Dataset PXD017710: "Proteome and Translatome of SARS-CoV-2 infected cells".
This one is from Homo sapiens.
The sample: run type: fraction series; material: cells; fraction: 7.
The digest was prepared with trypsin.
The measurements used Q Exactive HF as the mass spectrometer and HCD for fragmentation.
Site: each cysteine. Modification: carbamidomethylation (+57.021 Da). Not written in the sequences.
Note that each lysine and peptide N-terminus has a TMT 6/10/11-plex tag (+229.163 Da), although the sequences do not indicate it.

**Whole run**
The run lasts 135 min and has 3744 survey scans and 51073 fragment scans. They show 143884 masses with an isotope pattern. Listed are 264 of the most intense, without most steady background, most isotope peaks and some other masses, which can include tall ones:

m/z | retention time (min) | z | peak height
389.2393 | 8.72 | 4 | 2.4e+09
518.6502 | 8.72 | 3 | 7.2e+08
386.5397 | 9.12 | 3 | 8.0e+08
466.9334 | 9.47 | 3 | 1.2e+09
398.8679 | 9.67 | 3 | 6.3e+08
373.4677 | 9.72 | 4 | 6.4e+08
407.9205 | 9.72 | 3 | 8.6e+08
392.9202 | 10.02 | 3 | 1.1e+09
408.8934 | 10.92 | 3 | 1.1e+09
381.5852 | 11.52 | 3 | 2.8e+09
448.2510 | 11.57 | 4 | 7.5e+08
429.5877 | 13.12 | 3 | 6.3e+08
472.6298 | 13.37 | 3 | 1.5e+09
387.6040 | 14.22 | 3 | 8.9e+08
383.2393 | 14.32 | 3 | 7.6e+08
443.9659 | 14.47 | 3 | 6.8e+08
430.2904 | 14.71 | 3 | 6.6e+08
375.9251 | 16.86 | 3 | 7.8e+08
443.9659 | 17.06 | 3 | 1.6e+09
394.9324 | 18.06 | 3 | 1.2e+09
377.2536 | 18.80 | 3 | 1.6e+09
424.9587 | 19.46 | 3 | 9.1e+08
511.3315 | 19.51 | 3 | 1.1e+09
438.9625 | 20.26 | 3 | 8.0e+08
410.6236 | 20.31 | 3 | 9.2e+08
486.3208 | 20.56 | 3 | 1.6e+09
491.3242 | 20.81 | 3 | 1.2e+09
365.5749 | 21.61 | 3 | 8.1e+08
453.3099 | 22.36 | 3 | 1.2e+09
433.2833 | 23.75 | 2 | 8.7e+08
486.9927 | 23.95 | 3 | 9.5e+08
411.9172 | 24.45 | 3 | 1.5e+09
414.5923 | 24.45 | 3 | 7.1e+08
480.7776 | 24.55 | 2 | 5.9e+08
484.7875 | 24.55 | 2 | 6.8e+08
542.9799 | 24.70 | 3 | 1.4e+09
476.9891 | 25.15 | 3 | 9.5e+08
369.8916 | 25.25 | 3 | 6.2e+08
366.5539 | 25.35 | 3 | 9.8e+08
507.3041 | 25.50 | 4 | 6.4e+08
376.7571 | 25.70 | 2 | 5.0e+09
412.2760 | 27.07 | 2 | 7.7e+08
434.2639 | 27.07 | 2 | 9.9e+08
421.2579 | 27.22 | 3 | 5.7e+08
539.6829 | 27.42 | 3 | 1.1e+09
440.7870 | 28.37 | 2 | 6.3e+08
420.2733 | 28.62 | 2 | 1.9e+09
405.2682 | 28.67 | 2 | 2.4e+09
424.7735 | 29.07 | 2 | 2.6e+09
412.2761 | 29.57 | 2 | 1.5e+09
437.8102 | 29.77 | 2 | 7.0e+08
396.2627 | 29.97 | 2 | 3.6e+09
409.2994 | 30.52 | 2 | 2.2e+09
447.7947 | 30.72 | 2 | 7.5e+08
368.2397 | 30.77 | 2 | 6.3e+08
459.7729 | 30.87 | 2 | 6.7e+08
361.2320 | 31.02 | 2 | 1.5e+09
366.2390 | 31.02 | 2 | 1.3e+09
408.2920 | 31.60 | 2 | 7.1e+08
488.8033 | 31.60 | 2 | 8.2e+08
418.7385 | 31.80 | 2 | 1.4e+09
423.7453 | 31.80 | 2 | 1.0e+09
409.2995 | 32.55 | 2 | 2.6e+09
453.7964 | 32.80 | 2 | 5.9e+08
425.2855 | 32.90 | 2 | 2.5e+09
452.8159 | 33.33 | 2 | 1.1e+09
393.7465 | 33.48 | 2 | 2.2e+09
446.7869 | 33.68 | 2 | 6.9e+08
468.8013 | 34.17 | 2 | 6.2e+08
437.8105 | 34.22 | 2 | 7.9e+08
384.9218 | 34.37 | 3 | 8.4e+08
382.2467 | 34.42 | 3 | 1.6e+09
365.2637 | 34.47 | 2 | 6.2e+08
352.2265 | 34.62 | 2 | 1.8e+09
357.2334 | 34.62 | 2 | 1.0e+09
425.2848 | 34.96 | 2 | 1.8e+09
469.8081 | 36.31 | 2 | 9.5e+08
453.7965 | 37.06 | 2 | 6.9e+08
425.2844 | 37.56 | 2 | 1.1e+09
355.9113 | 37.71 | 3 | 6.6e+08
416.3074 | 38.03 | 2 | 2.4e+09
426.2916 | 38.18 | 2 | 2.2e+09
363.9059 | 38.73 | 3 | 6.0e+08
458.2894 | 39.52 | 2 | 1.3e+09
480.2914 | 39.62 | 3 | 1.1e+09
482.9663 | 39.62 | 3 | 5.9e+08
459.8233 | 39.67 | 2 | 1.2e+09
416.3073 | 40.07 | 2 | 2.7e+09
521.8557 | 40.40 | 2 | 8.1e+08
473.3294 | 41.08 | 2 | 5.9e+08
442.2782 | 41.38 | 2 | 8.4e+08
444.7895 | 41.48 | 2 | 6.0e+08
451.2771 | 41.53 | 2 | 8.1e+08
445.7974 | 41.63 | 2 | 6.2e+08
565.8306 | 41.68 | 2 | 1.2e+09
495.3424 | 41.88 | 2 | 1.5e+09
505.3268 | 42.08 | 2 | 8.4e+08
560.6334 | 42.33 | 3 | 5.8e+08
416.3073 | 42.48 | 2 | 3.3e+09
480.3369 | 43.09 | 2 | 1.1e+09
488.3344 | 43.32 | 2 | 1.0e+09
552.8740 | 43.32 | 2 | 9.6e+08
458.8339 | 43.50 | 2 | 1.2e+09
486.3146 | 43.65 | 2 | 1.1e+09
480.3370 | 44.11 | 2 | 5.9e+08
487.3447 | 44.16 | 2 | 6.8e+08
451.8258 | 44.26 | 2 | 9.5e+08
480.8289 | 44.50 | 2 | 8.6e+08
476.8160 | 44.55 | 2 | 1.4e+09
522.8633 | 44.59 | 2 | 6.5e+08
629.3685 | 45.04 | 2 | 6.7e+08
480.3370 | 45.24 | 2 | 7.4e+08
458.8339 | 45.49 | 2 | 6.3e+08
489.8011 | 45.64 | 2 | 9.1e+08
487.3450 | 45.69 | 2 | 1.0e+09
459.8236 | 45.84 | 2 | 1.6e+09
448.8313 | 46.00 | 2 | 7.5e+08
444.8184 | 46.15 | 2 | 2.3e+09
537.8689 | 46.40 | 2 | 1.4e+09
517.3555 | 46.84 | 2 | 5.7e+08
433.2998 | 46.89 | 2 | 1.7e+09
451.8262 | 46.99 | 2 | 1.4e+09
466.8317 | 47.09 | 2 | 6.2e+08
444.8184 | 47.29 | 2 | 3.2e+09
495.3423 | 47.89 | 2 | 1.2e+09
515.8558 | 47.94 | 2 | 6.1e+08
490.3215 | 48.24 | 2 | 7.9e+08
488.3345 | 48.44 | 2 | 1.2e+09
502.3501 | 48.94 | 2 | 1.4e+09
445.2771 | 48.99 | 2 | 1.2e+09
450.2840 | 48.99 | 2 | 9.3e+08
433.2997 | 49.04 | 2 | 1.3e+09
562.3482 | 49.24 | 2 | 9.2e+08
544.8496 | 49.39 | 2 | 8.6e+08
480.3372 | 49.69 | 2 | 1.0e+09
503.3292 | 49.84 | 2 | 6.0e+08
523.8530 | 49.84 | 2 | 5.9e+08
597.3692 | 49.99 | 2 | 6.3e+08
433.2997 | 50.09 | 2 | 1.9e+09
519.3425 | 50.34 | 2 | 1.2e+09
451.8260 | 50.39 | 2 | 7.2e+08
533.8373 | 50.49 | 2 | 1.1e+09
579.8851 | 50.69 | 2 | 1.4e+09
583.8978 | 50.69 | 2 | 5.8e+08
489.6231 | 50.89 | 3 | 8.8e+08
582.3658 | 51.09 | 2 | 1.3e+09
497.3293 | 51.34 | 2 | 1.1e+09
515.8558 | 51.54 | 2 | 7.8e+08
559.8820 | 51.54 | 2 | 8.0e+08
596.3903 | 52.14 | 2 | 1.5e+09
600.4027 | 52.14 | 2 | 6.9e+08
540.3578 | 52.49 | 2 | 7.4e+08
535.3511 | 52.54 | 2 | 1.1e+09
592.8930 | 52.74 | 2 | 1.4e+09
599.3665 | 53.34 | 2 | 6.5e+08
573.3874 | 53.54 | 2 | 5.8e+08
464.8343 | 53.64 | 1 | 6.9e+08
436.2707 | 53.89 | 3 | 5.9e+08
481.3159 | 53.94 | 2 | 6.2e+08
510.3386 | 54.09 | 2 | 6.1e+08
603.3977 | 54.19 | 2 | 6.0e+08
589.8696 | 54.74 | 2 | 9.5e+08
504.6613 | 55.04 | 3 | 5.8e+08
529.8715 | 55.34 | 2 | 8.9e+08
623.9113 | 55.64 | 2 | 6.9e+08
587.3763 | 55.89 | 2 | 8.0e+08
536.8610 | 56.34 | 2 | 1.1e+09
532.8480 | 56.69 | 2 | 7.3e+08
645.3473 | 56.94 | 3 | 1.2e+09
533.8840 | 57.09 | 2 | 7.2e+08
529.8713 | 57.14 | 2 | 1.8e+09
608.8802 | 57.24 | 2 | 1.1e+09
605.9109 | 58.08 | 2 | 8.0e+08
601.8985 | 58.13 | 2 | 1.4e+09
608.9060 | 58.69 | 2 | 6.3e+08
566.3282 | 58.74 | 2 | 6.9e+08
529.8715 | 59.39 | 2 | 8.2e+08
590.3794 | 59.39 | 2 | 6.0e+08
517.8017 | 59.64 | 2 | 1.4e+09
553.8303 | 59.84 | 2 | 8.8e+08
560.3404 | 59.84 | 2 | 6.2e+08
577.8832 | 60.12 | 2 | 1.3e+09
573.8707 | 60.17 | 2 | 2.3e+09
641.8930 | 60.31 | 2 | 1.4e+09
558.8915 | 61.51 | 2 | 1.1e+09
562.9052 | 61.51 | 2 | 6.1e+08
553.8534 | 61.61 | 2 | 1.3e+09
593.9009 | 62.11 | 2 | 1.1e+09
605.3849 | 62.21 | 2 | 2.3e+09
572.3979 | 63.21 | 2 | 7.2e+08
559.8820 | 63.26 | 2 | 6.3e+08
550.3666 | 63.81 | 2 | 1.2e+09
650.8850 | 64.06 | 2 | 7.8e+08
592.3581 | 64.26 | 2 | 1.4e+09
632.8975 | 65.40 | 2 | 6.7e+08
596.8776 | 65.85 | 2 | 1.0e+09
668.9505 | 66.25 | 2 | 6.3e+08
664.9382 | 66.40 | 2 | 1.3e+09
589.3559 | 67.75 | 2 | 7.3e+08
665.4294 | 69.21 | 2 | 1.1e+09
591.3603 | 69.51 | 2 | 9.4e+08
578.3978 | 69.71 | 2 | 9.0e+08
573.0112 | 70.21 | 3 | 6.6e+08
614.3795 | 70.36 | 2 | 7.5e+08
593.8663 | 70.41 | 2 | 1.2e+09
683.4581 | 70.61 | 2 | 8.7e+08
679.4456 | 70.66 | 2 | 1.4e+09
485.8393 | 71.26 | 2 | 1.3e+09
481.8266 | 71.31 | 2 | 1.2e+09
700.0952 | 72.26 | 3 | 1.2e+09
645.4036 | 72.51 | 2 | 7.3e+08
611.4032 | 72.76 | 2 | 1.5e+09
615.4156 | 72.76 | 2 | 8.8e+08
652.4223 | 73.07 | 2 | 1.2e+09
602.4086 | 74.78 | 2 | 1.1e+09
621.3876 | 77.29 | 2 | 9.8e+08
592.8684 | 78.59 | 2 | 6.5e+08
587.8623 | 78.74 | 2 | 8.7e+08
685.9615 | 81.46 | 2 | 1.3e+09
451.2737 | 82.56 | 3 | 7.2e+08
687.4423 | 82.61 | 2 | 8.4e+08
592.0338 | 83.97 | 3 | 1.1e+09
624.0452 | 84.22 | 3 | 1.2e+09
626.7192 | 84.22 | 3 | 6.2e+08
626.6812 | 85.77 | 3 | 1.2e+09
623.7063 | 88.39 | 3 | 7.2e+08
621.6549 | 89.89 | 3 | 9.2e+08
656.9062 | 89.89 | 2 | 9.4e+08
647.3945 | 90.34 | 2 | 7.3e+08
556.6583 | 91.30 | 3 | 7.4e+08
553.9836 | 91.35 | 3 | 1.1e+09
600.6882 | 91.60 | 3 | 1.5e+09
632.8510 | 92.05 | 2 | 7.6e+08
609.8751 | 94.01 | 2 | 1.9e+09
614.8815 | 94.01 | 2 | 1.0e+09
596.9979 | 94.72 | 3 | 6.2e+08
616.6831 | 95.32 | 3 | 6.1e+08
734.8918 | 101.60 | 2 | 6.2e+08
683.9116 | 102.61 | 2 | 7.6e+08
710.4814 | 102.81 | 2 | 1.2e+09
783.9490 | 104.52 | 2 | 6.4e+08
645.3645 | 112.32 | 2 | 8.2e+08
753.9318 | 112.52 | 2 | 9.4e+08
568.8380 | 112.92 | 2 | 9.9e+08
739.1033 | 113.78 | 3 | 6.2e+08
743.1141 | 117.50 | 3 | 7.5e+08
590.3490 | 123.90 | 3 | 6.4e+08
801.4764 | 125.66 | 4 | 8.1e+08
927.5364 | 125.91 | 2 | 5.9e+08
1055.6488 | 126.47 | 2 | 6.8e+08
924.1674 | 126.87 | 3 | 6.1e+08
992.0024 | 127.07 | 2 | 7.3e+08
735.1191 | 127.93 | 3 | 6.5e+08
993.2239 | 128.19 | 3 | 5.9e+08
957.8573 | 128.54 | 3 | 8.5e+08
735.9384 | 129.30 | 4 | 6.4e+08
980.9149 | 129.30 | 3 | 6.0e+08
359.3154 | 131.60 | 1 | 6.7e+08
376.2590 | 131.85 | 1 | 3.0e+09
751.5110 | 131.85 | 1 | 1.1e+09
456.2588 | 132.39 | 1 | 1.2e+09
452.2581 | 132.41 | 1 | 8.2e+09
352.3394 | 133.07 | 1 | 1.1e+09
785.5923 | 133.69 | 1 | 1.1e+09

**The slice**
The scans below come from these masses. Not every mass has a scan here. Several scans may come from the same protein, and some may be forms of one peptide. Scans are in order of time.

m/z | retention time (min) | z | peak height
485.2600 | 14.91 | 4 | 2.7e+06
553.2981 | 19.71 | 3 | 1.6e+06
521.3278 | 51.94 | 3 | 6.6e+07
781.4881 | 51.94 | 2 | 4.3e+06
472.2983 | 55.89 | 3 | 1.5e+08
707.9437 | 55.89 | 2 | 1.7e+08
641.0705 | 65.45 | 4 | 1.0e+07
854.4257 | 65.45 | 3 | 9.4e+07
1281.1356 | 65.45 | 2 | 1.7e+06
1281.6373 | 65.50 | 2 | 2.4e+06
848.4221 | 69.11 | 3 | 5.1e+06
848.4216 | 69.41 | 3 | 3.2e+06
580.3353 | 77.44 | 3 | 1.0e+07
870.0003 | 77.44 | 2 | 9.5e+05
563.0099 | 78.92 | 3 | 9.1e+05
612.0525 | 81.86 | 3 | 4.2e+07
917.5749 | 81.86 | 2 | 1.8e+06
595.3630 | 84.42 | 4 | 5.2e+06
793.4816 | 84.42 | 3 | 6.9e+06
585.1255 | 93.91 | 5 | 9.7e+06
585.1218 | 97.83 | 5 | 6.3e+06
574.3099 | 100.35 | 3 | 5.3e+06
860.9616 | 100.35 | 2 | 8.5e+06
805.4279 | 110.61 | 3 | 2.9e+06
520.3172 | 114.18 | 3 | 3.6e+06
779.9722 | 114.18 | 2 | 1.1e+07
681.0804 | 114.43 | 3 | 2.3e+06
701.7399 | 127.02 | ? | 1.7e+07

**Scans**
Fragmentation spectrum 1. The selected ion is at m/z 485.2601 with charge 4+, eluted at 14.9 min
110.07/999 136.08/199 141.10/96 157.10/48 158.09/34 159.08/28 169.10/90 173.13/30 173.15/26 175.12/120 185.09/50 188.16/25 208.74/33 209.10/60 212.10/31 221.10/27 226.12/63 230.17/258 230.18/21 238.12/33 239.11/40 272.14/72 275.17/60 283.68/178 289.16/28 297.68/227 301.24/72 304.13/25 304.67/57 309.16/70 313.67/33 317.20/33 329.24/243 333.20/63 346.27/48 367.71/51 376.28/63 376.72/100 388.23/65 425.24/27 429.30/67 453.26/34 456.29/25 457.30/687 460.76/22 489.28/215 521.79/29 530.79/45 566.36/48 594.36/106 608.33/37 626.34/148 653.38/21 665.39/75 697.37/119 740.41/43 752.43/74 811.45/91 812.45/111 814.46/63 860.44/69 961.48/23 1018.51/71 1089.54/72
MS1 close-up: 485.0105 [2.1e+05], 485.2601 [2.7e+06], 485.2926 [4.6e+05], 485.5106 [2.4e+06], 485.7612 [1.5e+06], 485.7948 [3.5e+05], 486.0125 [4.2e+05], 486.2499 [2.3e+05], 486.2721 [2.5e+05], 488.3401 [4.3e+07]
Putative peptide: VQHASPAGTYAHTVNR [0.99]
From: Intestinal-type alkaline phosphatase (ALPI, P09923) (or a close relative)
Ion assignments: 110.07: imm. H; 136.08: imm. Y; 141.10: internal PA-CO; 157.10: internal SP-CO; 158.09: y1-NH3; 159.08: internal AS; 169.10: internal PA; 175.12: y1; 185.09: internal SP; 209.10: internal HA; 221.10: internal HT-H2O; 226.12: internal PAG; 230.17: whole tag; 239.11: internal HT; 272.14: y2-NH3; 289.16: y2; 297.68: b3^2; 301.24: a1; 304.67: y5-H2O^2; 313.67: y5^2; 329.24: b1; 333.20: b4^2; 367.71: b5-H2O^2; 376.72: b5^2; 388.23: y3; 425.24: b6^2; 429.30: a2; 457.30: b2; 460.76: b7^2; 489.28: y4; 530.79: b9-H2O^2; 566.36: a3; 594.36: b3; 608.33: y5-H2O; 626.34: y5; 665.39: b4; 697.37: y6; 752.43: b5; 860.44: y7; 961.48: y8; 1018.51: y9; 1089.54: y10

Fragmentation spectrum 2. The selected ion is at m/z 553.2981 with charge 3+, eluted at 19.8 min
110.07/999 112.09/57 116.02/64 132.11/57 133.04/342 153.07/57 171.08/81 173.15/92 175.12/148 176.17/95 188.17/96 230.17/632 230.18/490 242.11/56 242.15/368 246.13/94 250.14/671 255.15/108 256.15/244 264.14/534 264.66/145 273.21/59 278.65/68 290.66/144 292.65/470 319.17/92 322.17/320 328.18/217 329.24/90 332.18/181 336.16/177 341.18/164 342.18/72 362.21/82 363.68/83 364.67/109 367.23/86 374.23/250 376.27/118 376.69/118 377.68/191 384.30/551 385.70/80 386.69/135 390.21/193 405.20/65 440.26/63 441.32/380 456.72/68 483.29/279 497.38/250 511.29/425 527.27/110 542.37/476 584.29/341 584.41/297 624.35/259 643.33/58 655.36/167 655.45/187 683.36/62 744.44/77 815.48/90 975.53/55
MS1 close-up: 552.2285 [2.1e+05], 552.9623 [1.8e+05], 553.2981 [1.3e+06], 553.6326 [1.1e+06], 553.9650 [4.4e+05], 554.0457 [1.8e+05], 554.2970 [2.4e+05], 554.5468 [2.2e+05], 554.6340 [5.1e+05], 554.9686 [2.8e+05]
Putative peptide: MARPSGRSGHNTR isolated at M+2 [0.40]
From: Casein kinase I isoform gamma-3 (CSNK1G3, Q9Y6M4), if the peptide is right
Ion assignments: 110.07: imm. H; 112.09: imm. R-NH3; 175.12: y1; 230.17: whole tag; 242.11: internal PSG; 264.14: y4^2; 292.65: y5^2; 336.16: y6^2; 390.21: y3; 405.20: y7-H2O^2; 527.27: y4; 584.29: y5

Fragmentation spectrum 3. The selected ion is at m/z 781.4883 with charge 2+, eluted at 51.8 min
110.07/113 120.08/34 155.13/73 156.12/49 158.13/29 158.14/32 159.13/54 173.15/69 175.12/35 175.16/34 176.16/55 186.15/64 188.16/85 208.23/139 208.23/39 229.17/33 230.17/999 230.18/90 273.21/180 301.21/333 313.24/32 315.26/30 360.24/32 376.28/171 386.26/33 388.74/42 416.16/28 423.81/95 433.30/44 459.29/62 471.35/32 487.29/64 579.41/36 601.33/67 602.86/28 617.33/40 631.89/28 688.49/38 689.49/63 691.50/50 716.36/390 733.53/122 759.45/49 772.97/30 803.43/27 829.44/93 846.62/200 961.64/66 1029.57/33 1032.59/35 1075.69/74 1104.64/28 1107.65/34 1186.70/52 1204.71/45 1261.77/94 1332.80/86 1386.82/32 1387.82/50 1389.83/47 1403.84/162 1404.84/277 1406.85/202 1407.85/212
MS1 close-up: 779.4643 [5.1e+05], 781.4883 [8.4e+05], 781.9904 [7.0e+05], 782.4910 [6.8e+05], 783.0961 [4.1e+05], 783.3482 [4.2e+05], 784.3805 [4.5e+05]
Putative peptide: AWNDIKK [0.99]
From: Large ribosomal subunit protein uL4 (RPL4, P36578)
Ion assignments: 230.17: whole tag; 273.21: a1; 301.21: b1; 376.28: y1; 416.16: internal WND; 459.29: a2; 487.29: b2; 601.33: b3; 716.36: b4; 733.53: y2; 772.97: precursor-NH3^2; 829.44: b5; 846.62: y3; 961.64: y4; 1075.69: y5; 1186.70: b6; 1261.77: y6

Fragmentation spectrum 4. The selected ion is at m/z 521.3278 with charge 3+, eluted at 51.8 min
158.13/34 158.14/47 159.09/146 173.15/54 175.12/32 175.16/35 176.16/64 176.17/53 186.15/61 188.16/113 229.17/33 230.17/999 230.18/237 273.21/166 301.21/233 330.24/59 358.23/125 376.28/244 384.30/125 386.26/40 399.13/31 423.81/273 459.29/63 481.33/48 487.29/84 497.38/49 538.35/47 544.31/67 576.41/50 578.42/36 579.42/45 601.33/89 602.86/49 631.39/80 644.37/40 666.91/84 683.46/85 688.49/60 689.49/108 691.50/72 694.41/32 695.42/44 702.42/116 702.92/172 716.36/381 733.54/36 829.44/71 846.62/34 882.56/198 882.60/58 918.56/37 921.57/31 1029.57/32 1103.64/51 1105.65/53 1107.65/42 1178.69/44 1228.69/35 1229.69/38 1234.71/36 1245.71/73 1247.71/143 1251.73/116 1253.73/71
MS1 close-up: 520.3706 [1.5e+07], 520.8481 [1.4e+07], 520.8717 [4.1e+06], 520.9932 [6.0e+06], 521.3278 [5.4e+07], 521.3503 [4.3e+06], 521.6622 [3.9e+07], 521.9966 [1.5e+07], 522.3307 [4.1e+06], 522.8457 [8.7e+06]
The same neutral mass as scan 3, in a different charge state and at about the same time. Recurring here: scan 3's b1, b2, b3, b4, b5, y1, y2 and y3.
Putative peptide: AWNDIKK [0.99]
From: Large ribosomal subunit protein uL4 (RPL4, P36578)
Ion assignments: 159.09: imm. W; 230.17: whole tag; 273.21: a1; 301.21: b1; 376.28: y1; 423.81: y3^2; 459.29: a2; 481.33: y4^2; 487.29: b2; 538.35: y5^2; 601.33: b3; 631.39: y6^2; 716.36: b4; 733.54: y2; 829.44: b5; 846.62: y3

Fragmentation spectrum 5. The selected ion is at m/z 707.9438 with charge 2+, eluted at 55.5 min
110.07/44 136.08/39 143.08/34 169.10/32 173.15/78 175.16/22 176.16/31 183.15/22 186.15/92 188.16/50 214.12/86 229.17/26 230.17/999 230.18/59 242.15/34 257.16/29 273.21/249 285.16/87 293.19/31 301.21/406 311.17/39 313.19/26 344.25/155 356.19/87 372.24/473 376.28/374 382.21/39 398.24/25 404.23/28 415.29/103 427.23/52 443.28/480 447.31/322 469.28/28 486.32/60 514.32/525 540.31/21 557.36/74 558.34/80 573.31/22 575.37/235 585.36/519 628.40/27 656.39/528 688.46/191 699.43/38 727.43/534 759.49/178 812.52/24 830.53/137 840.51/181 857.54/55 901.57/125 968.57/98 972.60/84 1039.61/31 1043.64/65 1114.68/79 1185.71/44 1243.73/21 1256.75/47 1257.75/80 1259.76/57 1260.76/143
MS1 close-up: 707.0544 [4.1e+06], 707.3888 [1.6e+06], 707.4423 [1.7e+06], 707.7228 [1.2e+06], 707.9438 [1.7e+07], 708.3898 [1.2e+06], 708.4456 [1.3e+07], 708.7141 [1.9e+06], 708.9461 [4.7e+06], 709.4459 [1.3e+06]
Putative peptide: AAAAAAALQAK [0.99]
From: Large ribosomal subunit protein uL4 (RPL4, P36578)
Ion assignments: 143.08: internal AA; 214.12: internal AAA; 230.17: whole tag; 242.15: internal LQ; 273.21: a1; 285.16: internal AAAA; 301.21: b1; 313.19: internal ALQ; 344.25: a2; 372.24: b2; 376.28: y1; 415.29: a3; 443.28: b3; 447.31: y2; 486.32: a4; 514.32: b4; 557.36: y3-H2O; 558.34: y3-NH3; 575.37: y3; 585.36: b5; 628.40: a6; 656.39: b6; 688.46: y4; 699.43: precursor-NH3^2; 727.43: b7; 759.49: y5; 812.52: a8; 830.53: y6; 840.51: b8; 901.57: y7; 968.57: b9; 972.60: y8; 1039.61: b10; 1043.64: y9; 1114.68: y10

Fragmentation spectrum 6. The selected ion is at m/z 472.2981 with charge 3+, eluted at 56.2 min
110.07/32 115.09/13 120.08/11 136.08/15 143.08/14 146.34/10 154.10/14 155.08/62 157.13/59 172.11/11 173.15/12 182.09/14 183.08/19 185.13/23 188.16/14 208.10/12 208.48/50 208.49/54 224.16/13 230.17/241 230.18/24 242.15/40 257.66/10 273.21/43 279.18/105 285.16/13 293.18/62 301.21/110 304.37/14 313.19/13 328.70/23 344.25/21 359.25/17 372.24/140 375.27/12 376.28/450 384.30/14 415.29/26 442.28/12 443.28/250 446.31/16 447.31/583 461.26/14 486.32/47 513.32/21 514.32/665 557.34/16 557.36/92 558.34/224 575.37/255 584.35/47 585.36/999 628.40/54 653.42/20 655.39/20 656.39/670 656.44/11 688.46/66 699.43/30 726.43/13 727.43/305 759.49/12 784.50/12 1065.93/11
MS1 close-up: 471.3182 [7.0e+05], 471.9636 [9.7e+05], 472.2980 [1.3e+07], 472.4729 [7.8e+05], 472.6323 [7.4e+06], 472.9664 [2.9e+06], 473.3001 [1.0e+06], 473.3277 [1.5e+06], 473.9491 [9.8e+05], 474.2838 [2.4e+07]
Same neutral mass as scan 5, in a different charge state. Shared peaks include that scan's b5, b6, b7, y1, y2, y3, y4 and y5.
Putative peptide: AAAAAAALQAK [0.99]
From: Large ribosomal subunit protein uL4 (RPL4, P36578)
Ion assignments: 115.09: internal AA-CO; 143.08: internal AA; 157.13: internal AL-CO; 185.13: internal AL; 224.16: y2^2; 230.17: whole tag; 242.15: internal LQ; 273.21: a1; 285.16: internal AAAA; 301.21: b1; 313.19: internal ALQ; 344.25: a2; 359.25: y1-NH3; 372.24: b2; 376.28: y1; 415.29: a3; 443.28: b3; 447.31: y2; 486.32: a4; 514.32: b4; 557.36: y3-H2O; 558.34: y3-NH3; 575.37: y3; 585.36: b5; 628.40: a6; 656.39: b6; 688.46: y4; 699.43: a7; 727.43: b7; 759.49: y5

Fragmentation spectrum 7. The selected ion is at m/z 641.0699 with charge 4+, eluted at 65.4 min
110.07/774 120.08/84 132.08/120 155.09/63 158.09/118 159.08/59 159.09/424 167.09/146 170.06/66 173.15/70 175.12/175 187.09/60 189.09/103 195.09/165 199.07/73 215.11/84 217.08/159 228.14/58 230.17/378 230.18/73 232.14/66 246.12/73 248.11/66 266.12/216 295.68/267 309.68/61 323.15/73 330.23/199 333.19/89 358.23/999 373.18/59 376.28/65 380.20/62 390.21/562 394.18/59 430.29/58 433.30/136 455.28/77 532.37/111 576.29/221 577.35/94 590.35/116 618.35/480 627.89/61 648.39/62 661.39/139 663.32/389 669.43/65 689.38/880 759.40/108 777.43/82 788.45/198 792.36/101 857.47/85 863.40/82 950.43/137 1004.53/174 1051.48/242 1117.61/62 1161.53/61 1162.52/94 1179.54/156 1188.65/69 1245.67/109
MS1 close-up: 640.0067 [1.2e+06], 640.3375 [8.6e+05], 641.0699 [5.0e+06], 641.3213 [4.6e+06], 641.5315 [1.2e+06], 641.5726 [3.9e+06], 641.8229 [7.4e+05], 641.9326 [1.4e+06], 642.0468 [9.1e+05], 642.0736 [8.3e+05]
Putative peptide: QPYAVSELAGHQTSAESWGTGR [0.99]
From: Large ribosomal subunit protein uL4 (RPL4, P36578)
Ion assignments: 110.07: imm. H; 158.09: y1-NH3; 159.08: internal SA; 159.09: imm. W; 167.09: internal GH-CO; 175.12: y1; 189.09: internal TS; 195.09: internal GH; 199.07: internal SE-H2O; 215.11: y2-NH3; 217.08: internal SE; 230.17: whole tag; 232.14: y2; 266.12: internal HQ; 323.15: internal GHQ; 330.23: a1; 333.19: y3; 358.23: b1; 373.18: y4-NH3; 390.21: y4; 394.18: internal AGHQ; 455.28: b2; 576.29: y5; 590.35: a3; 618.35: b3; 661.39: a4; 663.32: y6; 689.38: b4; 788.45: b5; 792.36: y7; 857.47: b6-H2O; 863.40: y8; 950.43: y9; 1004.53: b7; 1051.48: y10; 1117.61: b8; 1161.53: y11-H2O; 1162.52: y11-NH3; 1179.54: y11; 1188.65: b9; 1245.67: b10

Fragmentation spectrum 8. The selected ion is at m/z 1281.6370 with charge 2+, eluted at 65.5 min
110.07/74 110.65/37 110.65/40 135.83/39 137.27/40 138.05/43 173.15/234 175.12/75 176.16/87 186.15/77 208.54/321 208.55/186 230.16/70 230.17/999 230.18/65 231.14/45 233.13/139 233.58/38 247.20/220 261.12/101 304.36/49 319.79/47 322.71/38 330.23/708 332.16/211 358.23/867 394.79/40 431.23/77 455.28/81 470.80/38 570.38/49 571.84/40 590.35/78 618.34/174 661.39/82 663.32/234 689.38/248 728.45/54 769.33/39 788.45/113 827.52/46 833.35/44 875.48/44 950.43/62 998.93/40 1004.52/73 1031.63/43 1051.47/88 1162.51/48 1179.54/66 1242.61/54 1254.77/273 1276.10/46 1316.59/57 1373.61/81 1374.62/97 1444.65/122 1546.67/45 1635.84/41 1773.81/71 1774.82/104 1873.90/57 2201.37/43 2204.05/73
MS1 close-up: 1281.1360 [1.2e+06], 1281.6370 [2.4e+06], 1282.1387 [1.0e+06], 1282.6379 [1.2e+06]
Putative peptide: QPYAVSELAGHQTSAESWGTGR isolated at M+1 [0.99]
From: Large ribosomal subunit protein uL4 (RPL4, P36578)
Ion assignments: 110.07: imm. H; 175.12: y1; 230.17: whole tag; 233.13: internal PY-CO; 261.12: internal PY; 330.23: a1; 332.16: internal PYA; 358.23: b1; 431.23: internal PYAV; 455.28: b2; 590.35: a3; 618.34: b3; 661.39: a4; 663.32: y6; 689.38: b4; 788.45: b5; 875.48: b6; 950.43: y9; 1004.52: b7; 1051.47: y10; 1162.51: y11-NH3; 1179.54: y11; 1316.59: y12; 1373.61: y13; 1374.62: y13 M+1; 1444.65: y14; 1773.81: y17; 1774.82: y17 M+1; 2204.05: y21

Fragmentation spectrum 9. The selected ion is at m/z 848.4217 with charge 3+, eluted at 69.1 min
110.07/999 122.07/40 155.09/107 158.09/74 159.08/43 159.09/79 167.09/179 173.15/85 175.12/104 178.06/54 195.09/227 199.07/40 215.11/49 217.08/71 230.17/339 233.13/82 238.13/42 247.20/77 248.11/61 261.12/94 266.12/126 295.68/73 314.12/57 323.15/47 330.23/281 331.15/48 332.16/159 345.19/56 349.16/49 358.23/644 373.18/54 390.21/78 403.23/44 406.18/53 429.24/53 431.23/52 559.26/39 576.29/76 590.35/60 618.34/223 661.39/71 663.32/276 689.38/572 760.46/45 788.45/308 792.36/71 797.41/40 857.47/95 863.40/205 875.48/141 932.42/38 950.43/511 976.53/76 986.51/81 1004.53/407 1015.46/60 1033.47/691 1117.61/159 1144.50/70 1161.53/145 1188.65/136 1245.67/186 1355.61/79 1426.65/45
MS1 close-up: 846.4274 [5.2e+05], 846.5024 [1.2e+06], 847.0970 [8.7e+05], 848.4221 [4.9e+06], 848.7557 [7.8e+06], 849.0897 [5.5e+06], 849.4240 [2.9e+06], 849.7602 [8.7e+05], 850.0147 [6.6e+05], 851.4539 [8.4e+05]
Relative to scan 7, the neutral mass is about 18.01 Da lighter. Shared peaks include scan 7's b10, y1, y4, y5, y6, y7, y8 and y9. Shifted by that mass: scan 7's y10 to 1033.47, y11 to 1161.53.
Putative peptide: QPYAVSELAGHQT[Dehydrated]SAESWGTGR [0.85]
From: Large ribosomal subunit protein uL4 (RPL4, P36578)
Ion assignments: 110.07: imm. H; 158.09: y1-NH3; 159.08: internal SA; 159.09: imm. W; 167.09: internal GH-CO; 175.12: y1; 195.09: internal GH; 199.07: internal SE-H2O; 215.11: y2-NH3; 217.08: internal SE; 230.17: whole tag; 233.13: internal PY-CO; 238.13: internal HQ-CO; 261.12: internal PY; 266.12: internal HQ; 323.15: internal GHQ; 330.23: a1; 331.15: internal HQT[Dehydrated]-H2O; 332.16: y6^2; 349.16: internal HQT[Dehydrated]; 358.23: b1; 373.18: y4-NH3; 390.21: y4; 406.18: internal GHQT[Dehydrated]; 431.23: internal PYAV; 559.26: y5-NH3; 576.29: y5; 590.35: a3; 618.34: b3; 661.39: a4; 663.32: y6; 689.38: b4; 760.46: a5; 788.45: b5; 792.36: y7; 797.41: b13^2; 857.47: b6-H2O; 863.40: y8; 875.48: b6; 932.42: y9-H2O; 950.43: y9; 976.53: a7; 986.51: b7-H2O; 1004.53: b7; 1015.46: y10-H2O; 1033.47: y10; 1117.61: b8; 1144.50: y11-NH3; 1161.53: y11; 1188.65: b9; 1245.67: b10; 1355.61: y13; 1426.65: y14

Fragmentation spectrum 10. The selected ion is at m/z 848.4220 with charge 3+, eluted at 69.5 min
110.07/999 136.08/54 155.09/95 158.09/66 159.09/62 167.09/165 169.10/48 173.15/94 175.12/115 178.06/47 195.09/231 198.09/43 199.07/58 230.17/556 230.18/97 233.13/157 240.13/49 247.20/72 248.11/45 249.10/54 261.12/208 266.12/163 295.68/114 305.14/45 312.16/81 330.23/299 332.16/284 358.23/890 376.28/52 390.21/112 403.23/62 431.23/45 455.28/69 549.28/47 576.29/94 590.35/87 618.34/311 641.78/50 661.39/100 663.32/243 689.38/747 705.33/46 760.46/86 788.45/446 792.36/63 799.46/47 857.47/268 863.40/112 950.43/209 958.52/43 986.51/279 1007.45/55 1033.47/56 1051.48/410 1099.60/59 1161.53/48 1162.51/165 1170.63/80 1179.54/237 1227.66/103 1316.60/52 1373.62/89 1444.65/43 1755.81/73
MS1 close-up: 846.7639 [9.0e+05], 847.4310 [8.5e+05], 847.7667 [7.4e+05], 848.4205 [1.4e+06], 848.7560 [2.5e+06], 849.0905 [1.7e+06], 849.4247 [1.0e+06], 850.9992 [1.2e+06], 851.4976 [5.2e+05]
Same precursor as scan 9 and at about the same time. A modification may sit on another residue here, which would move the fragments between the two sites. Recurring here: scan 9's y1, y4, y5, y6, y6^2, y7, y8 and y9.
Putative peptide: QPYAVS[Dehydrated]ELAGHQTSAESWGTGR [0.90]
From: Large ribosomal subunit protein uL4 (RPL4, P36578)
Ion assignments: 110.07: imm. H; 136.08: imm. Y; 158.09: y1-NH3; 159.09: imm. W; 167.09: internal GH-CO; 169.10: internal VS[Dehydrated]; 175.12: y1; 195.09: internal GH; 199.07: internal S[Dehydrated]E; 230.17: whole tag; 233.13: internal PY-CO; 240.13: internal AVS[Dehydrated]; 261.12: internal PY; 266.12: internal HQ; 312.16: internal S[Dehydrated]EL; 330.23: a1; 332.16: y6^2; 358.23: b1; 390.21: y4; 431.23: internal PYAV; 455.28: b2; 576.29: y5; 590.35: a3; 618.34: b3; 661.39: a4; 663.32: y6; 689.38: b4; 760.46: a5; 788.45: b5; 792.36: y7; 857.47: b6; 863.40: y8; 950.43: y9; 958.52: a7; 986.51: b7; 1033.47: y10-H2O; 1051.48: y10; 1099.60: b8; 1161.53: y11-H2O; 1162.51: y11-NH3; 1170.63: b9; 1179.54: y11; 1227.66: b10; 1316.60: y12; 1373.62: y13; 1444.65: y14; 1755.81: y17

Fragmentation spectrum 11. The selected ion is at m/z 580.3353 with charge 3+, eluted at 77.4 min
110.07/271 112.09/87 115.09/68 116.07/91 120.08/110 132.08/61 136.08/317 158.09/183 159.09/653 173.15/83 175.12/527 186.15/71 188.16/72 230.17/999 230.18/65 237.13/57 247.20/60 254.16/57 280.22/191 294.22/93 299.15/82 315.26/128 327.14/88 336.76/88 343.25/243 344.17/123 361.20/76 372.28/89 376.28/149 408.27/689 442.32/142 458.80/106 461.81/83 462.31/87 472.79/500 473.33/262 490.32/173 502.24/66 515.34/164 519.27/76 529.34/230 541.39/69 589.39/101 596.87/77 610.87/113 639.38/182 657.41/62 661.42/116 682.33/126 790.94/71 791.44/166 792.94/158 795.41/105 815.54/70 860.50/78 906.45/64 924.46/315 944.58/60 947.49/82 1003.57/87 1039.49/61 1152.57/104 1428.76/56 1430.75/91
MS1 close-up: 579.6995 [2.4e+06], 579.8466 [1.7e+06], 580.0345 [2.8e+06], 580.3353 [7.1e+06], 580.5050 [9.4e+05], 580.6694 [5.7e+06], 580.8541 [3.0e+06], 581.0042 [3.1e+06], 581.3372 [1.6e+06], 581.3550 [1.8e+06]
Putative peptide: KLDELYGTWR [0.99]
From: Large ribosomal subunit protein uL4 (RPL4, P36578)
Ion assignments: 112.09: imm. R-NH3; 136.08: imm. Y; 158.09: y1-NH3; 159.09: imm. W; 175.12: y1; 230.17: whole tag; 294.22: b1^2; 344.17: y2-NH3; 361.20: y2; 408.27: b3^2; 472.79: b4^2; 502.24: y4-NH3; 519.27: y4; 529.34: b5^2; 610.87: b6^2; 639.38: b7^2; 682.33: y5; 795.41: y6; 815.54: b3; 906.45: y7-H2O; 924.46: y7; 944.58: b4; 1039.49: y8; 1152.57: y9

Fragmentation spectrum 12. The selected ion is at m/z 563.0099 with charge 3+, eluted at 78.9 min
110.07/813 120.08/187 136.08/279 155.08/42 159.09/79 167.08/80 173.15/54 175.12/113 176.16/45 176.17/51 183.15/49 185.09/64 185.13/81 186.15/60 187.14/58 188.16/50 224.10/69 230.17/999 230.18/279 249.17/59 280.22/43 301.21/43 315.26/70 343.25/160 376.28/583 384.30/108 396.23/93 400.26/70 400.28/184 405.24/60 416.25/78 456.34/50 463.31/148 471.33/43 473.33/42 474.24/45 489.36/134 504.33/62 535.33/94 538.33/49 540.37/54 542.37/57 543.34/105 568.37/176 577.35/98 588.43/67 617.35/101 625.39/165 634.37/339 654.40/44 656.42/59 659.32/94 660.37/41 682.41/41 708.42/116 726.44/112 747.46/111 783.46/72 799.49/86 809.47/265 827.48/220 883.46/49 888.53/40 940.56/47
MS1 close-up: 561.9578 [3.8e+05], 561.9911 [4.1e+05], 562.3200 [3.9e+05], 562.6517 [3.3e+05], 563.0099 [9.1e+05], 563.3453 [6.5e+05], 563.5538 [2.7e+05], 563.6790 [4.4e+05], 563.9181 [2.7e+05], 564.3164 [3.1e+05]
Putative peptide: LGPAGTTILGNSK [0.99]
From: Erythroid differentiation-related factor 1 (EDRF1, Q3B7T1)
Ion assignments: 230.17: whole tag; 315.26: a1; 343.25: b1; 376.28: y1; 400.28: b2; 463.31: y2; 540.37: a4; 568.37: b4; 577.35: y3; 617.35: y4-NH3; 625.39: b5; 634.37: y4; 708.42: b6-H2O; 726.44: b6; 747.46: y5; 799.49: a7; 809.47: b7-H2O; 827.48: b7; 940.56: b8

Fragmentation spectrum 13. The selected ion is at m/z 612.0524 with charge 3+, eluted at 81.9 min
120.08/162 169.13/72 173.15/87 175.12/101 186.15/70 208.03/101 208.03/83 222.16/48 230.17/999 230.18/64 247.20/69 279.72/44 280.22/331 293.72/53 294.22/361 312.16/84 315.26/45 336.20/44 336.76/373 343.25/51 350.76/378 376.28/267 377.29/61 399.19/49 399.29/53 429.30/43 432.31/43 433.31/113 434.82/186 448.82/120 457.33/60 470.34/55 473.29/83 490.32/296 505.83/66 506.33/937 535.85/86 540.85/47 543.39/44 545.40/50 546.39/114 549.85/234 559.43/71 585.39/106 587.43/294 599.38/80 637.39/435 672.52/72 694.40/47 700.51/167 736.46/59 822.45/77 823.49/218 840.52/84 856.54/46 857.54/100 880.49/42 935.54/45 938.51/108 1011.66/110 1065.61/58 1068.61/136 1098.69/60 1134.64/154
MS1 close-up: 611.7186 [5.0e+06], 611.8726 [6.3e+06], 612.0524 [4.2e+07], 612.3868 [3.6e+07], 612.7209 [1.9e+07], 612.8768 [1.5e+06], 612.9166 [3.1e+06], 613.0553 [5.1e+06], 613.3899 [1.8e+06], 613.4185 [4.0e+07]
Putative peptide: KLPVDSVFNK [0.99]
From: RNA-binding protein 25 (RBM25, P49756)
Ion assignments: 120.08: imm. F; 230.17: whole tag; 294.22: b1^2; 312.16: internal PVD; 350.76: b2^2; 376.28: y1; 399.19: internal PVDS; 399.29: b3^2; 448.82: b4^2; 473.29: y2-NH3; 490.32: y2; 506.33: b5^2; 540.85: b6-H2O^2; 549.85: b6^2; 559.43: a1; 587.43: b1; 599.38: b7^2; 637.39: y3; 672.52: a2; 700.51: b2; 736.46: y4; 823.49: y5; 938.51: y6; 1011.66: b5; 1098.69: b6; 1134.64: y8
Probably mixed in: LSYTQLLR/2 at m/z 611.87, with 175.12: y1; 694.40: b4; 822.45: b5; 880.49: y7; 935.54: b6

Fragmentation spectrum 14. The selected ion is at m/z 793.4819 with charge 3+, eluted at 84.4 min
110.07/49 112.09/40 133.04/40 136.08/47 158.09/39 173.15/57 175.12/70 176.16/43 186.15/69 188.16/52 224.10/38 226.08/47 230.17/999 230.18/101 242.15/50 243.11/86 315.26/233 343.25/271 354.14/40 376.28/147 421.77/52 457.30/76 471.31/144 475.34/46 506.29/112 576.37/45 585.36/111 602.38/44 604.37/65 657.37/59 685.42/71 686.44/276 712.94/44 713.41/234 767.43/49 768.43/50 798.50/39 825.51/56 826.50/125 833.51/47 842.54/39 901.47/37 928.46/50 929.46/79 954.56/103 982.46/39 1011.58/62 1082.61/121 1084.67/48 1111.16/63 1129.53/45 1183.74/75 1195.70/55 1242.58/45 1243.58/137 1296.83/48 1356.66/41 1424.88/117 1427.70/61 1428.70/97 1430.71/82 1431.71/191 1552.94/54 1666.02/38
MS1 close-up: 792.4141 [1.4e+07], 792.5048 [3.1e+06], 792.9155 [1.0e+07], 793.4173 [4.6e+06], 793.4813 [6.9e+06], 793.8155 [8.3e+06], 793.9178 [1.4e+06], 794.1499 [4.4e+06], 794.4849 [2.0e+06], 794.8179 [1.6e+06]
Putative peptide: LQNQLQGAIVIERPNVK [0.99]
From: Vacuolar protein sorting-associated protein 4B (VPS4B, O75351)
Ion assignments: 112.09: imm. R-NH3; 230.17: whole tag; 242.15: internal QL; 243.11: internal QN; 315.26: a1; 343.25: b1; 376.28: y1; 421.77: y5^2; 471.31: b2; 475.34: y2; 585.36: b3; 685.42: a4; 686.44: y4; 712.94: y11^2; 713.41: b4; 798.50: a5; 825.51: y5-NH3; 826.50: b5; 833.51: y13^2; 842.54: y5; 954.56: b6; 1011.58: b7; 1082.61: b8; 1084.67: y7; 1183.74: y8; 1195.70: b9; 1296.83: y9; 1424.88: y11; 1552.94: y12; 1666.02: y13

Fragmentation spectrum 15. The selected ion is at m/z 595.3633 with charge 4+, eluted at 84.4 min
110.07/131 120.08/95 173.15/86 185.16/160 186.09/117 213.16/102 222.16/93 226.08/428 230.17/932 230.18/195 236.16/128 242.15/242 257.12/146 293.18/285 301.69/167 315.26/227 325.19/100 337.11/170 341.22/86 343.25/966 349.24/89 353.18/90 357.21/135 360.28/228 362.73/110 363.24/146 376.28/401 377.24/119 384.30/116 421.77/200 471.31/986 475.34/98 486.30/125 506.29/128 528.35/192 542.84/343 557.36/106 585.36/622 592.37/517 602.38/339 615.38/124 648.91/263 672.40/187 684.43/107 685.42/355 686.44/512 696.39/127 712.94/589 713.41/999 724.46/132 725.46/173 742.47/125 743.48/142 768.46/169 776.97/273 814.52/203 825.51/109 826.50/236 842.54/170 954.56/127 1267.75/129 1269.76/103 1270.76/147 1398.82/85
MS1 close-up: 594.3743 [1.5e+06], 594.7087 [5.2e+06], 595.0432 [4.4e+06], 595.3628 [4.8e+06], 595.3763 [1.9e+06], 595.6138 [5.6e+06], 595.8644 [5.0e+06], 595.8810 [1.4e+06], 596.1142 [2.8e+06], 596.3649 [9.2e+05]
The same neutral mass as scan 14, at another charge and at about the same time. Shared peaks include that scan's b5, b6, y1, y2, y4, y5, y5^2 and y11^2.
Putative peptide: LQNQLQGAIVIERPNVK [0.99]
From: Vacuolar protein sorting-associated protein 4B (VPS4B, O75351)
Ion assignments: 185.16: internal IV-CO; 186.09: internal QG; 213.16: internal IV; 230.17: whole tag; 242.15: internal QL; 257.12: internal QGA; 315.26: a1; 341.22: internal GAIV; 343.25: b1; 376.28: y1; 421.77: y5^2; 471.31: b2; 475.34: y2; 486.30: y6^2; 542.84: y7^2; 557.36: a3; 585.36: b3; 592.37: y8^2; 648.91: y9^2; 684.43: y10^2; 685.42: a4; 686.44: y4; 696.39: b4-NH3; 712.94: y11^2; 713.41: b4; 768.46: y12-NH3^2; 776.97: y12^2; 825.51: y5-NH3; 826.50: b5; 842.54: y5; 954.56: b6

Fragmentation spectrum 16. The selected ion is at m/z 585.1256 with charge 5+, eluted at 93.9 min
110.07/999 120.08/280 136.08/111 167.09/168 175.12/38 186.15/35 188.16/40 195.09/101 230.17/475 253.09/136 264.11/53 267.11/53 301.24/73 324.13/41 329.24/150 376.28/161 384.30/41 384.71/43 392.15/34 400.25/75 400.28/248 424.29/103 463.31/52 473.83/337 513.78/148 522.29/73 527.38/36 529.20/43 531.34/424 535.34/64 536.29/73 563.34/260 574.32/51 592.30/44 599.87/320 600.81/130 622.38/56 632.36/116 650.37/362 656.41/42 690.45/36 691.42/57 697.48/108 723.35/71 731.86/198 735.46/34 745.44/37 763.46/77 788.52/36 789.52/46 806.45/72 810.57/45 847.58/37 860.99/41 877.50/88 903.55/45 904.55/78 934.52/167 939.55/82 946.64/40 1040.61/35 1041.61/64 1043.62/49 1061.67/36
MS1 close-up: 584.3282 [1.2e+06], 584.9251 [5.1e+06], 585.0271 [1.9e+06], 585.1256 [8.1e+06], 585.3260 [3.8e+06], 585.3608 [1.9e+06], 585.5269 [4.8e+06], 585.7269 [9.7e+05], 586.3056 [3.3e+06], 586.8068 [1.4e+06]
Putative peptide: VAYSLNGHEFDFIHDVNKK isolated at M+1 [0.99]
From: Lactadherin (MFGE8, Q08431)
Ion assignments: 110.07: imm. H; 120.08: imm. F; 136.08: imm. Y; 167.09: internal GH-CO; 195.09: internal GH; 230.17: whole tag; 253.09: internal HD; 267.11: internal HE; 301.24: a1; 324.13: internal GHE; 329.24: b1; 376.28: y1; 392.15: internal EFD; 400.25: y6^3; 400.28: b2; 424.29: y3^2; 473.83: y4^2; 529.20: internal HEFD; 531.34: y5^2; 535.34: a3; 536.29: b8^2; 563.34: b3; 592.30: b9-NH3^2; 599.87: y6^2; 600.81: b9^2; 622.38: a4; 632.36: b4-H2O; 650.37: b4; 656.41: y7^2; 723.35: b11-NH3^2; 731.86: b11^2; 735.46: a5; 745.44: b5-H2O; 763.46: b5; 847.58: y3; 860.99: y10^2; 877.50: b6; 934.52: b7; 946.64: y4; 1061.67: y5

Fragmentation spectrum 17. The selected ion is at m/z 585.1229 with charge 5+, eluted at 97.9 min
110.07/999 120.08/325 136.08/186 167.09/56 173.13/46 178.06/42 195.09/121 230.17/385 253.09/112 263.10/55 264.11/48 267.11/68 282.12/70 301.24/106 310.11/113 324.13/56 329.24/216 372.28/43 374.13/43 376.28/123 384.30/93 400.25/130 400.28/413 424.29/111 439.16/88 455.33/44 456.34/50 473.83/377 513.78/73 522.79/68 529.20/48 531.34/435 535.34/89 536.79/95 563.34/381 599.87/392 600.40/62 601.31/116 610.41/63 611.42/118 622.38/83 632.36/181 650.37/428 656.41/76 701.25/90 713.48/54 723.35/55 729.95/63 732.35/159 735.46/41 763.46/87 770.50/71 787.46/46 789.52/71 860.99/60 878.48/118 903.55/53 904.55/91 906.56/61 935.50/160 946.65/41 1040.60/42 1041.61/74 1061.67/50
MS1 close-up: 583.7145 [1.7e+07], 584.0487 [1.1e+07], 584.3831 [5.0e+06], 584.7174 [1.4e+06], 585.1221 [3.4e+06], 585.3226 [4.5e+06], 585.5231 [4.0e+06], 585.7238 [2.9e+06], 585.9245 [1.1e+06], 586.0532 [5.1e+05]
Putative peptide: VAYSLN[Deamidated]GHEFDFIHDVNKK [0.99]
From: Lactadherin (MFGE8, Q08431)
Ion assignments: 110.07: imm. H; 120.08: imm. F; 136.08: imm. Y; 167.09: internal GH-CO; 195.09: internal GH; 230.17: whole tag; 253.09: internal HD; 263.10: internal FD; 267.11: internal HE; 301.24: a1; 310.11: internal N[Deamidated]GH; 324.13: internal GHE; 329.24: b1; 372.28: a2; 376.28: y1; 400.25: y6^3; 400.28: b2; 424.29: y3^2; 439.16: internal N[Deamidated]GHE; 473.83: y4^2; 529.20: internal HEFD; 531.34: y5^2; 535.34: a3; 536.79: b8^2; 563.34: b3; 599.87: y6^2; 601.31: b9^2; 622.38: a4; 632.36: b4-H2O; 650.37: b4; 656.41: y7^2; 723.35: b11-H2O^2; 729.95: y8^2; 732.35: b11^2; 735.46: a5; 763.46: b5; 787.46: y9^2; 860.99: y10^2; 878.48: b6; 935.50: b7; 946.65: y4; 1061.67: y5

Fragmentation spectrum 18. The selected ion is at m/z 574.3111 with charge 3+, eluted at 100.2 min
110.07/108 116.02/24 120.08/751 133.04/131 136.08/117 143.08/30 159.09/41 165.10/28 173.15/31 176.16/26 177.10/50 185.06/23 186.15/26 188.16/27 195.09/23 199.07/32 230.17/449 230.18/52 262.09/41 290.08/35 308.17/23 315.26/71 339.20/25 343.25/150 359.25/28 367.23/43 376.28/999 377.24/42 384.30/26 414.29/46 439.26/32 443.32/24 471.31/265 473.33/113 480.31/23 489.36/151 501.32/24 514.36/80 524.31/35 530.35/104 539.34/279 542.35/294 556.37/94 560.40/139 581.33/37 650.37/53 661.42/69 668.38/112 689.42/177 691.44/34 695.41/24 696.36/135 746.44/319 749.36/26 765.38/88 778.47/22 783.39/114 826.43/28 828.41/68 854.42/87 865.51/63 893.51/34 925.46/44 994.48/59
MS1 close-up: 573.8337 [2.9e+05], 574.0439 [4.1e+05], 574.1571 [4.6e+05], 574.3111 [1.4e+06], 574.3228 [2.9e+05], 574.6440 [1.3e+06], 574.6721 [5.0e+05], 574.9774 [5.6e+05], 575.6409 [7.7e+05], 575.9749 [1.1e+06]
Putative peptide: LQAFGFCEYK [0.99]
From: RNA-binding protein 25 (RBM25, P49756)
Ion assignments: 120.08: imm. F; 133.04: imm. C(cam); 136.08: imm. Y; 230.17: whole tag; 262.09: internal CE-CO; 290.08: internal CE; 315.26: a1; 343.25: b1; 359.25: y1-NH3; 376.28: y1; 443.32: a2; 471.31: b2; 514.36: a3; 539.34: y2; 542.35: b3; 650.37: y3-H2O; 661.42: a4; 668.38: y3; 689.42: b4; 746.44: b5; 828.41: y4; 865.51: a6; 893.51: b6

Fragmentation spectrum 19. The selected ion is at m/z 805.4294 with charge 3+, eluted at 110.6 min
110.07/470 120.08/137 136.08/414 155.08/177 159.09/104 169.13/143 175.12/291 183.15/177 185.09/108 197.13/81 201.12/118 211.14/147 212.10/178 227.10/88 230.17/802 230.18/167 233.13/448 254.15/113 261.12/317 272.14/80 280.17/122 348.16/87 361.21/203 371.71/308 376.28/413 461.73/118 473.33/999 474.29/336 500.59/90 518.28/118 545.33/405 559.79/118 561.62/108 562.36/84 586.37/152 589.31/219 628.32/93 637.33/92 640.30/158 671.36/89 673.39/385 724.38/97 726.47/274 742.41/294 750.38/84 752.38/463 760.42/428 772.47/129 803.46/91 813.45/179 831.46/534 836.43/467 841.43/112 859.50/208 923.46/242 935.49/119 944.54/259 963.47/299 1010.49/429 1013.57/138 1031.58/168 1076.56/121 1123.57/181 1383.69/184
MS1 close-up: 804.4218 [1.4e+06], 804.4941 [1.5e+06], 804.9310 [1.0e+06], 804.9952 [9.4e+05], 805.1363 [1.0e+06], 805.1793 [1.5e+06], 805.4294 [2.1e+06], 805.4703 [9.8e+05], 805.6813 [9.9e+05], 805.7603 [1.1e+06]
Putative peptide: MLAQSALSPYLSSPVSSYQR [0.99]
From: RNA-binding motif, single-stranded-interacting protein 2 (RBMS2, Q15434)
Ion assignments: 136.08: imm. Y; 175.12: y1; 230.17: whole tag; 348.16: internal SPY; 361.21: b1; 474.29: b2; 545.33: b3; 640.30: y5; 673.39: b4; 742.41: b5-H2O; 760.42: b5; 803.46: a6; 813.45: b6-H2O; 831.46: b6; 836.43: y7; 923.46: y8; 944.54: b7; 1010.49: y9; 1013.57: b8-H2O; 1031.58: b8; 1123.57: y10; 1383.69: y12

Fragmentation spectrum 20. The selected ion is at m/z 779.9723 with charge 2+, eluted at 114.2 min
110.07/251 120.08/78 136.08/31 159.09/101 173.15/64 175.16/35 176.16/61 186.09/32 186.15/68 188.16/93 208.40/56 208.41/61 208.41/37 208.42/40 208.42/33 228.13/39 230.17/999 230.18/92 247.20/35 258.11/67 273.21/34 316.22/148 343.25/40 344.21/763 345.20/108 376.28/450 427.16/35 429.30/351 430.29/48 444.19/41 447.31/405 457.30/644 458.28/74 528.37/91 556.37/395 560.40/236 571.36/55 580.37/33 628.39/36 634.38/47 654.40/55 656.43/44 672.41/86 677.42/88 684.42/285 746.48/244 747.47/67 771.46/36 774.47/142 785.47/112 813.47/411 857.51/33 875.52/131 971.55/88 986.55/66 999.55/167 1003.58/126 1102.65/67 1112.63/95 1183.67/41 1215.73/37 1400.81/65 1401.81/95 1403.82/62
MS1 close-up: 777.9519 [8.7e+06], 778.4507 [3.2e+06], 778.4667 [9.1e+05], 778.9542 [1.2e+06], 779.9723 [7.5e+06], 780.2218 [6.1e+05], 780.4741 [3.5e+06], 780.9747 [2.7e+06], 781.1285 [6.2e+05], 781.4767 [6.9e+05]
Putative peptide: NLVQEWLAK [0.99]
From: Intestinal-type alkaline phosphatase (ALPI, P09923) (or a close relative)
Ion assignments: 159.09: imm. W; 228.13: internal VQ; 230.17: whole tag; 258.11: internal QE; 316.22: a1; 344.21: b1; 376.28: y1; 429.30: a2; 430.29: y2-NH3; 444.19: internal QEW; 447.31: y2; 457.30: b2; 528.37: a3; 556.37: b3; 560.40: y3; 656.43: a4; 684.42: b4; 746.48: y4; 771.46: precursor-NH3^2; 785.47: a5; 813.47: b5; 857.51: y5-H2O; 875.52: y5; 971.55: a6; 986.55: y6-NH3; 999.55: b6; 1003.58: y6; 1102.65: y7; 1112.63: b7; 1183.67: b8; 1215.73: y8

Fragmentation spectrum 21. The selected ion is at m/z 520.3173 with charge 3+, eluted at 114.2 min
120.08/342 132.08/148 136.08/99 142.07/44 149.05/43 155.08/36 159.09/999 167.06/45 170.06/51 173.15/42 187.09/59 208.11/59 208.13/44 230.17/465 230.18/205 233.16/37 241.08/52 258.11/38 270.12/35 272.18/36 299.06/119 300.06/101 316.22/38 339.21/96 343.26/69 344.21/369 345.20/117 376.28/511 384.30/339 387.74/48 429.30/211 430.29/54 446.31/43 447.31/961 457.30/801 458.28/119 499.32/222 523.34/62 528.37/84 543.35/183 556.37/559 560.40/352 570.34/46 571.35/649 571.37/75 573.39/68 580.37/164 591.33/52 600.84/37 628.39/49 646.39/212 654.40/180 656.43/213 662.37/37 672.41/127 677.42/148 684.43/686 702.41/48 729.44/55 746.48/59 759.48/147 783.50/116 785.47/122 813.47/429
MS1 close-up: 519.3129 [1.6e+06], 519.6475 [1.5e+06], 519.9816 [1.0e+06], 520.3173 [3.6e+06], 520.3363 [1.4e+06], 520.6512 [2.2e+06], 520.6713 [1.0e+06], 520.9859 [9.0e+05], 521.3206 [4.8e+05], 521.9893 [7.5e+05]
The same neutral mass as scan 20, at another charge and at about the same time. Shared peaks include that scan's b2, b3, b4, b5, y1, y2, y3 and y4.
Putative peptide: NLVQEWLAK [0.99]
From: Intestinal-type alkaline phosphatase (ALPI, P09923) (or a close relative)
Ion assignments: 159.09: imm. W; 230.17: whole tag; 258.11: internal QE; 316.22: a1; 344.21: b1; 376.28: y1; 429.30: a2; 430.29: y2-NH3; 447.31: y2; 457.30: b2; 528.37: a3; 556.37: b3; 560.40: y3; 684.43: b4; 746.48: y4; 785.47: a5; 813.47: b5

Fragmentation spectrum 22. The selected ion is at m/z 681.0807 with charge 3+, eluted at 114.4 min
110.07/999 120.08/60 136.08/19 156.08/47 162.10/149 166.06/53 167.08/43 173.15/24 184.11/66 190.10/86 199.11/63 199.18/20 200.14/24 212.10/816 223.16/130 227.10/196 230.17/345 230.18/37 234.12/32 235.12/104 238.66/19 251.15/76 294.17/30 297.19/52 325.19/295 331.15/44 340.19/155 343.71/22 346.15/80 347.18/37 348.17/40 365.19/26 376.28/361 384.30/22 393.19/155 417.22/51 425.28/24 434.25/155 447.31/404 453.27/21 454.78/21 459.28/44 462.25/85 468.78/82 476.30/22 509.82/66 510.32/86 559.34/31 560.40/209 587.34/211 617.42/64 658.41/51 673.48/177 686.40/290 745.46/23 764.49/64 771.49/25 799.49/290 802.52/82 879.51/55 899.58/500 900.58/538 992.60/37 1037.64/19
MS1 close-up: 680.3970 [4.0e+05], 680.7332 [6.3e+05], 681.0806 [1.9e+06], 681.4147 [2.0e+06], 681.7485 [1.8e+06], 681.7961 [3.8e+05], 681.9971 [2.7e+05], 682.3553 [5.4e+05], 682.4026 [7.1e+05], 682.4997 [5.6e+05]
Putative peptide: TQQVIHIIDFGLAK [0.99]
From: Casein kinase I isoform gamma-3 (CSNK1G3, Q9Y6M4)
Ion assignments: 110.07: imm. H; 120.08: imm. F; 230.17: whole tag; 376.28: y1; 447.31: y2; 459.28: b2; 468.78: b6^2; 559.34: a3; 560.40: y3; 587.34: b3; 617.42: y4; 658.41: a4; 686.40: b4; 764.49: y5; 771.49: a5; 799.49: b5; 879.51: y6; 992.60: y7

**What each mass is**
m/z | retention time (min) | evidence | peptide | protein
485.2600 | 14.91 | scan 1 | VQHASPAGTYAHTVNR | ALPI (or a close relative)
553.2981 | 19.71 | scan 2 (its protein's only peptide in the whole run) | MARPSGRSGHNTR isolated at M+2 (only a guess) | CSNK1G3, if the peptide is right (rests on one peptide)
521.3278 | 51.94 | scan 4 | AWNDIKK | RPL4
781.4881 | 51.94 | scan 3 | AWNDIKK | RPL4
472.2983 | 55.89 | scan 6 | AAAAAAALQAK | RPL4
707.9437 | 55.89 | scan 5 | AAAAAAALQAK | RPL4
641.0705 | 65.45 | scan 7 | QPYAVSELAGHQTSAESWGTGR | RPL4
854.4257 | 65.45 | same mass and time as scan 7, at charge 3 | QPYAVSELAGHQTSAESWGTGR | RPL4
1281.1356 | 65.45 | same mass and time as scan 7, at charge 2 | QPYAVSELAGHQTSAESWGTGR | RPL4
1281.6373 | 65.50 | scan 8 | QPYAVSELAGHQTSAESWGTGR isolated at M+1 | RPL4
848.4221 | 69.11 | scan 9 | QPYAVSELAGHQT[Dehydrated]SAESWGTGR | RPL4
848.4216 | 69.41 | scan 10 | QPYAVS[Dehydrated]ELAGHQTSAESWGTGR | RPL4
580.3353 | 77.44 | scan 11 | KLDELYGTWR | RPL4
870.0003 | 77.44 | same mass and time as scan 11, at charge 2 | KLDELYGTWR | RPL4
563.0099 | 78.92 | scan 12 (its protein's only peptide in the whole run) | LGPAGTTILGNSK | EDRF1 (rests on one peptide)
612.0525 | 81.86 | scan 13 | KLPVDSVFNK | RBM25
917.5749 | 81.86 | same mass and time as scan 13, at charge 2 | KLPVDSVFNK | RBM25
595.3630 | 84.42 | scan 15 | LQNQLQGAIVIERPNVK | VPS4B
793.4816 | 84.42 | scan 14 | LQNQLQGAIVIERPNVK | VPS4B
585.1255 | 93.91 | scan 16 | VAYSLNGHEFDFIHDVNKK isolated at M+1 | MFGE8
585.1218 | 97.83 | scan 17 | VAYSLN[Deamidated]GHEFDFIHDVNKK | MFGE8
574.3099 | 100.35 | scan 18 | LQAFGFCEYK | RBM25
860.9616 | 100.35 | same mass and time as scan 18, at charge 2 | LQAFGFCEYK | RBM25
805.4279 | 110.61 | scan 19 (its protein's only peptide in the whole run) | MLAQSALSPYLSSPVSSYQR | RBMS2 (rests on one peptide)
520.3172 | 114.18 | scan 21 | NLVQEWLAK | ALPI (or a close relative)
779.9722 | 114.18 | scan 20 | NLVQEWLAK | ALPI (or a close relative)
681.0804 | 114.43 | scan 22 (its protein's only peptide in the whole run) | TQQVIHIIDFGLAK | CSNK1G3 (rests on one peptide)
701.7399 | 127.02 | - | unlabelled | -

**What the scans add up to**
- Scans 1, 20 and 21: 2 peptides of Intestinal-type alkaline phosphatase (ALPI, P09923). These scans cover residues 170-185 and 251-259 of its 528 residues. Each could also come from a close relative.
- Scans 3, 4, 5, 6, 7, 8, 9, 10 and 11: 4 peptides of Large ribosomal subunit protein uL4 (RPL4, P36578). These scans cover residues 50-71, 176-182, 259-268 and 354-364 of its 427 residues.
- Scans 13 and 18: 2 peptides of RNA-binding protein 25 (RBM25, P49756). These scans cover residues 126-135 and 688-697 of its 843 residues.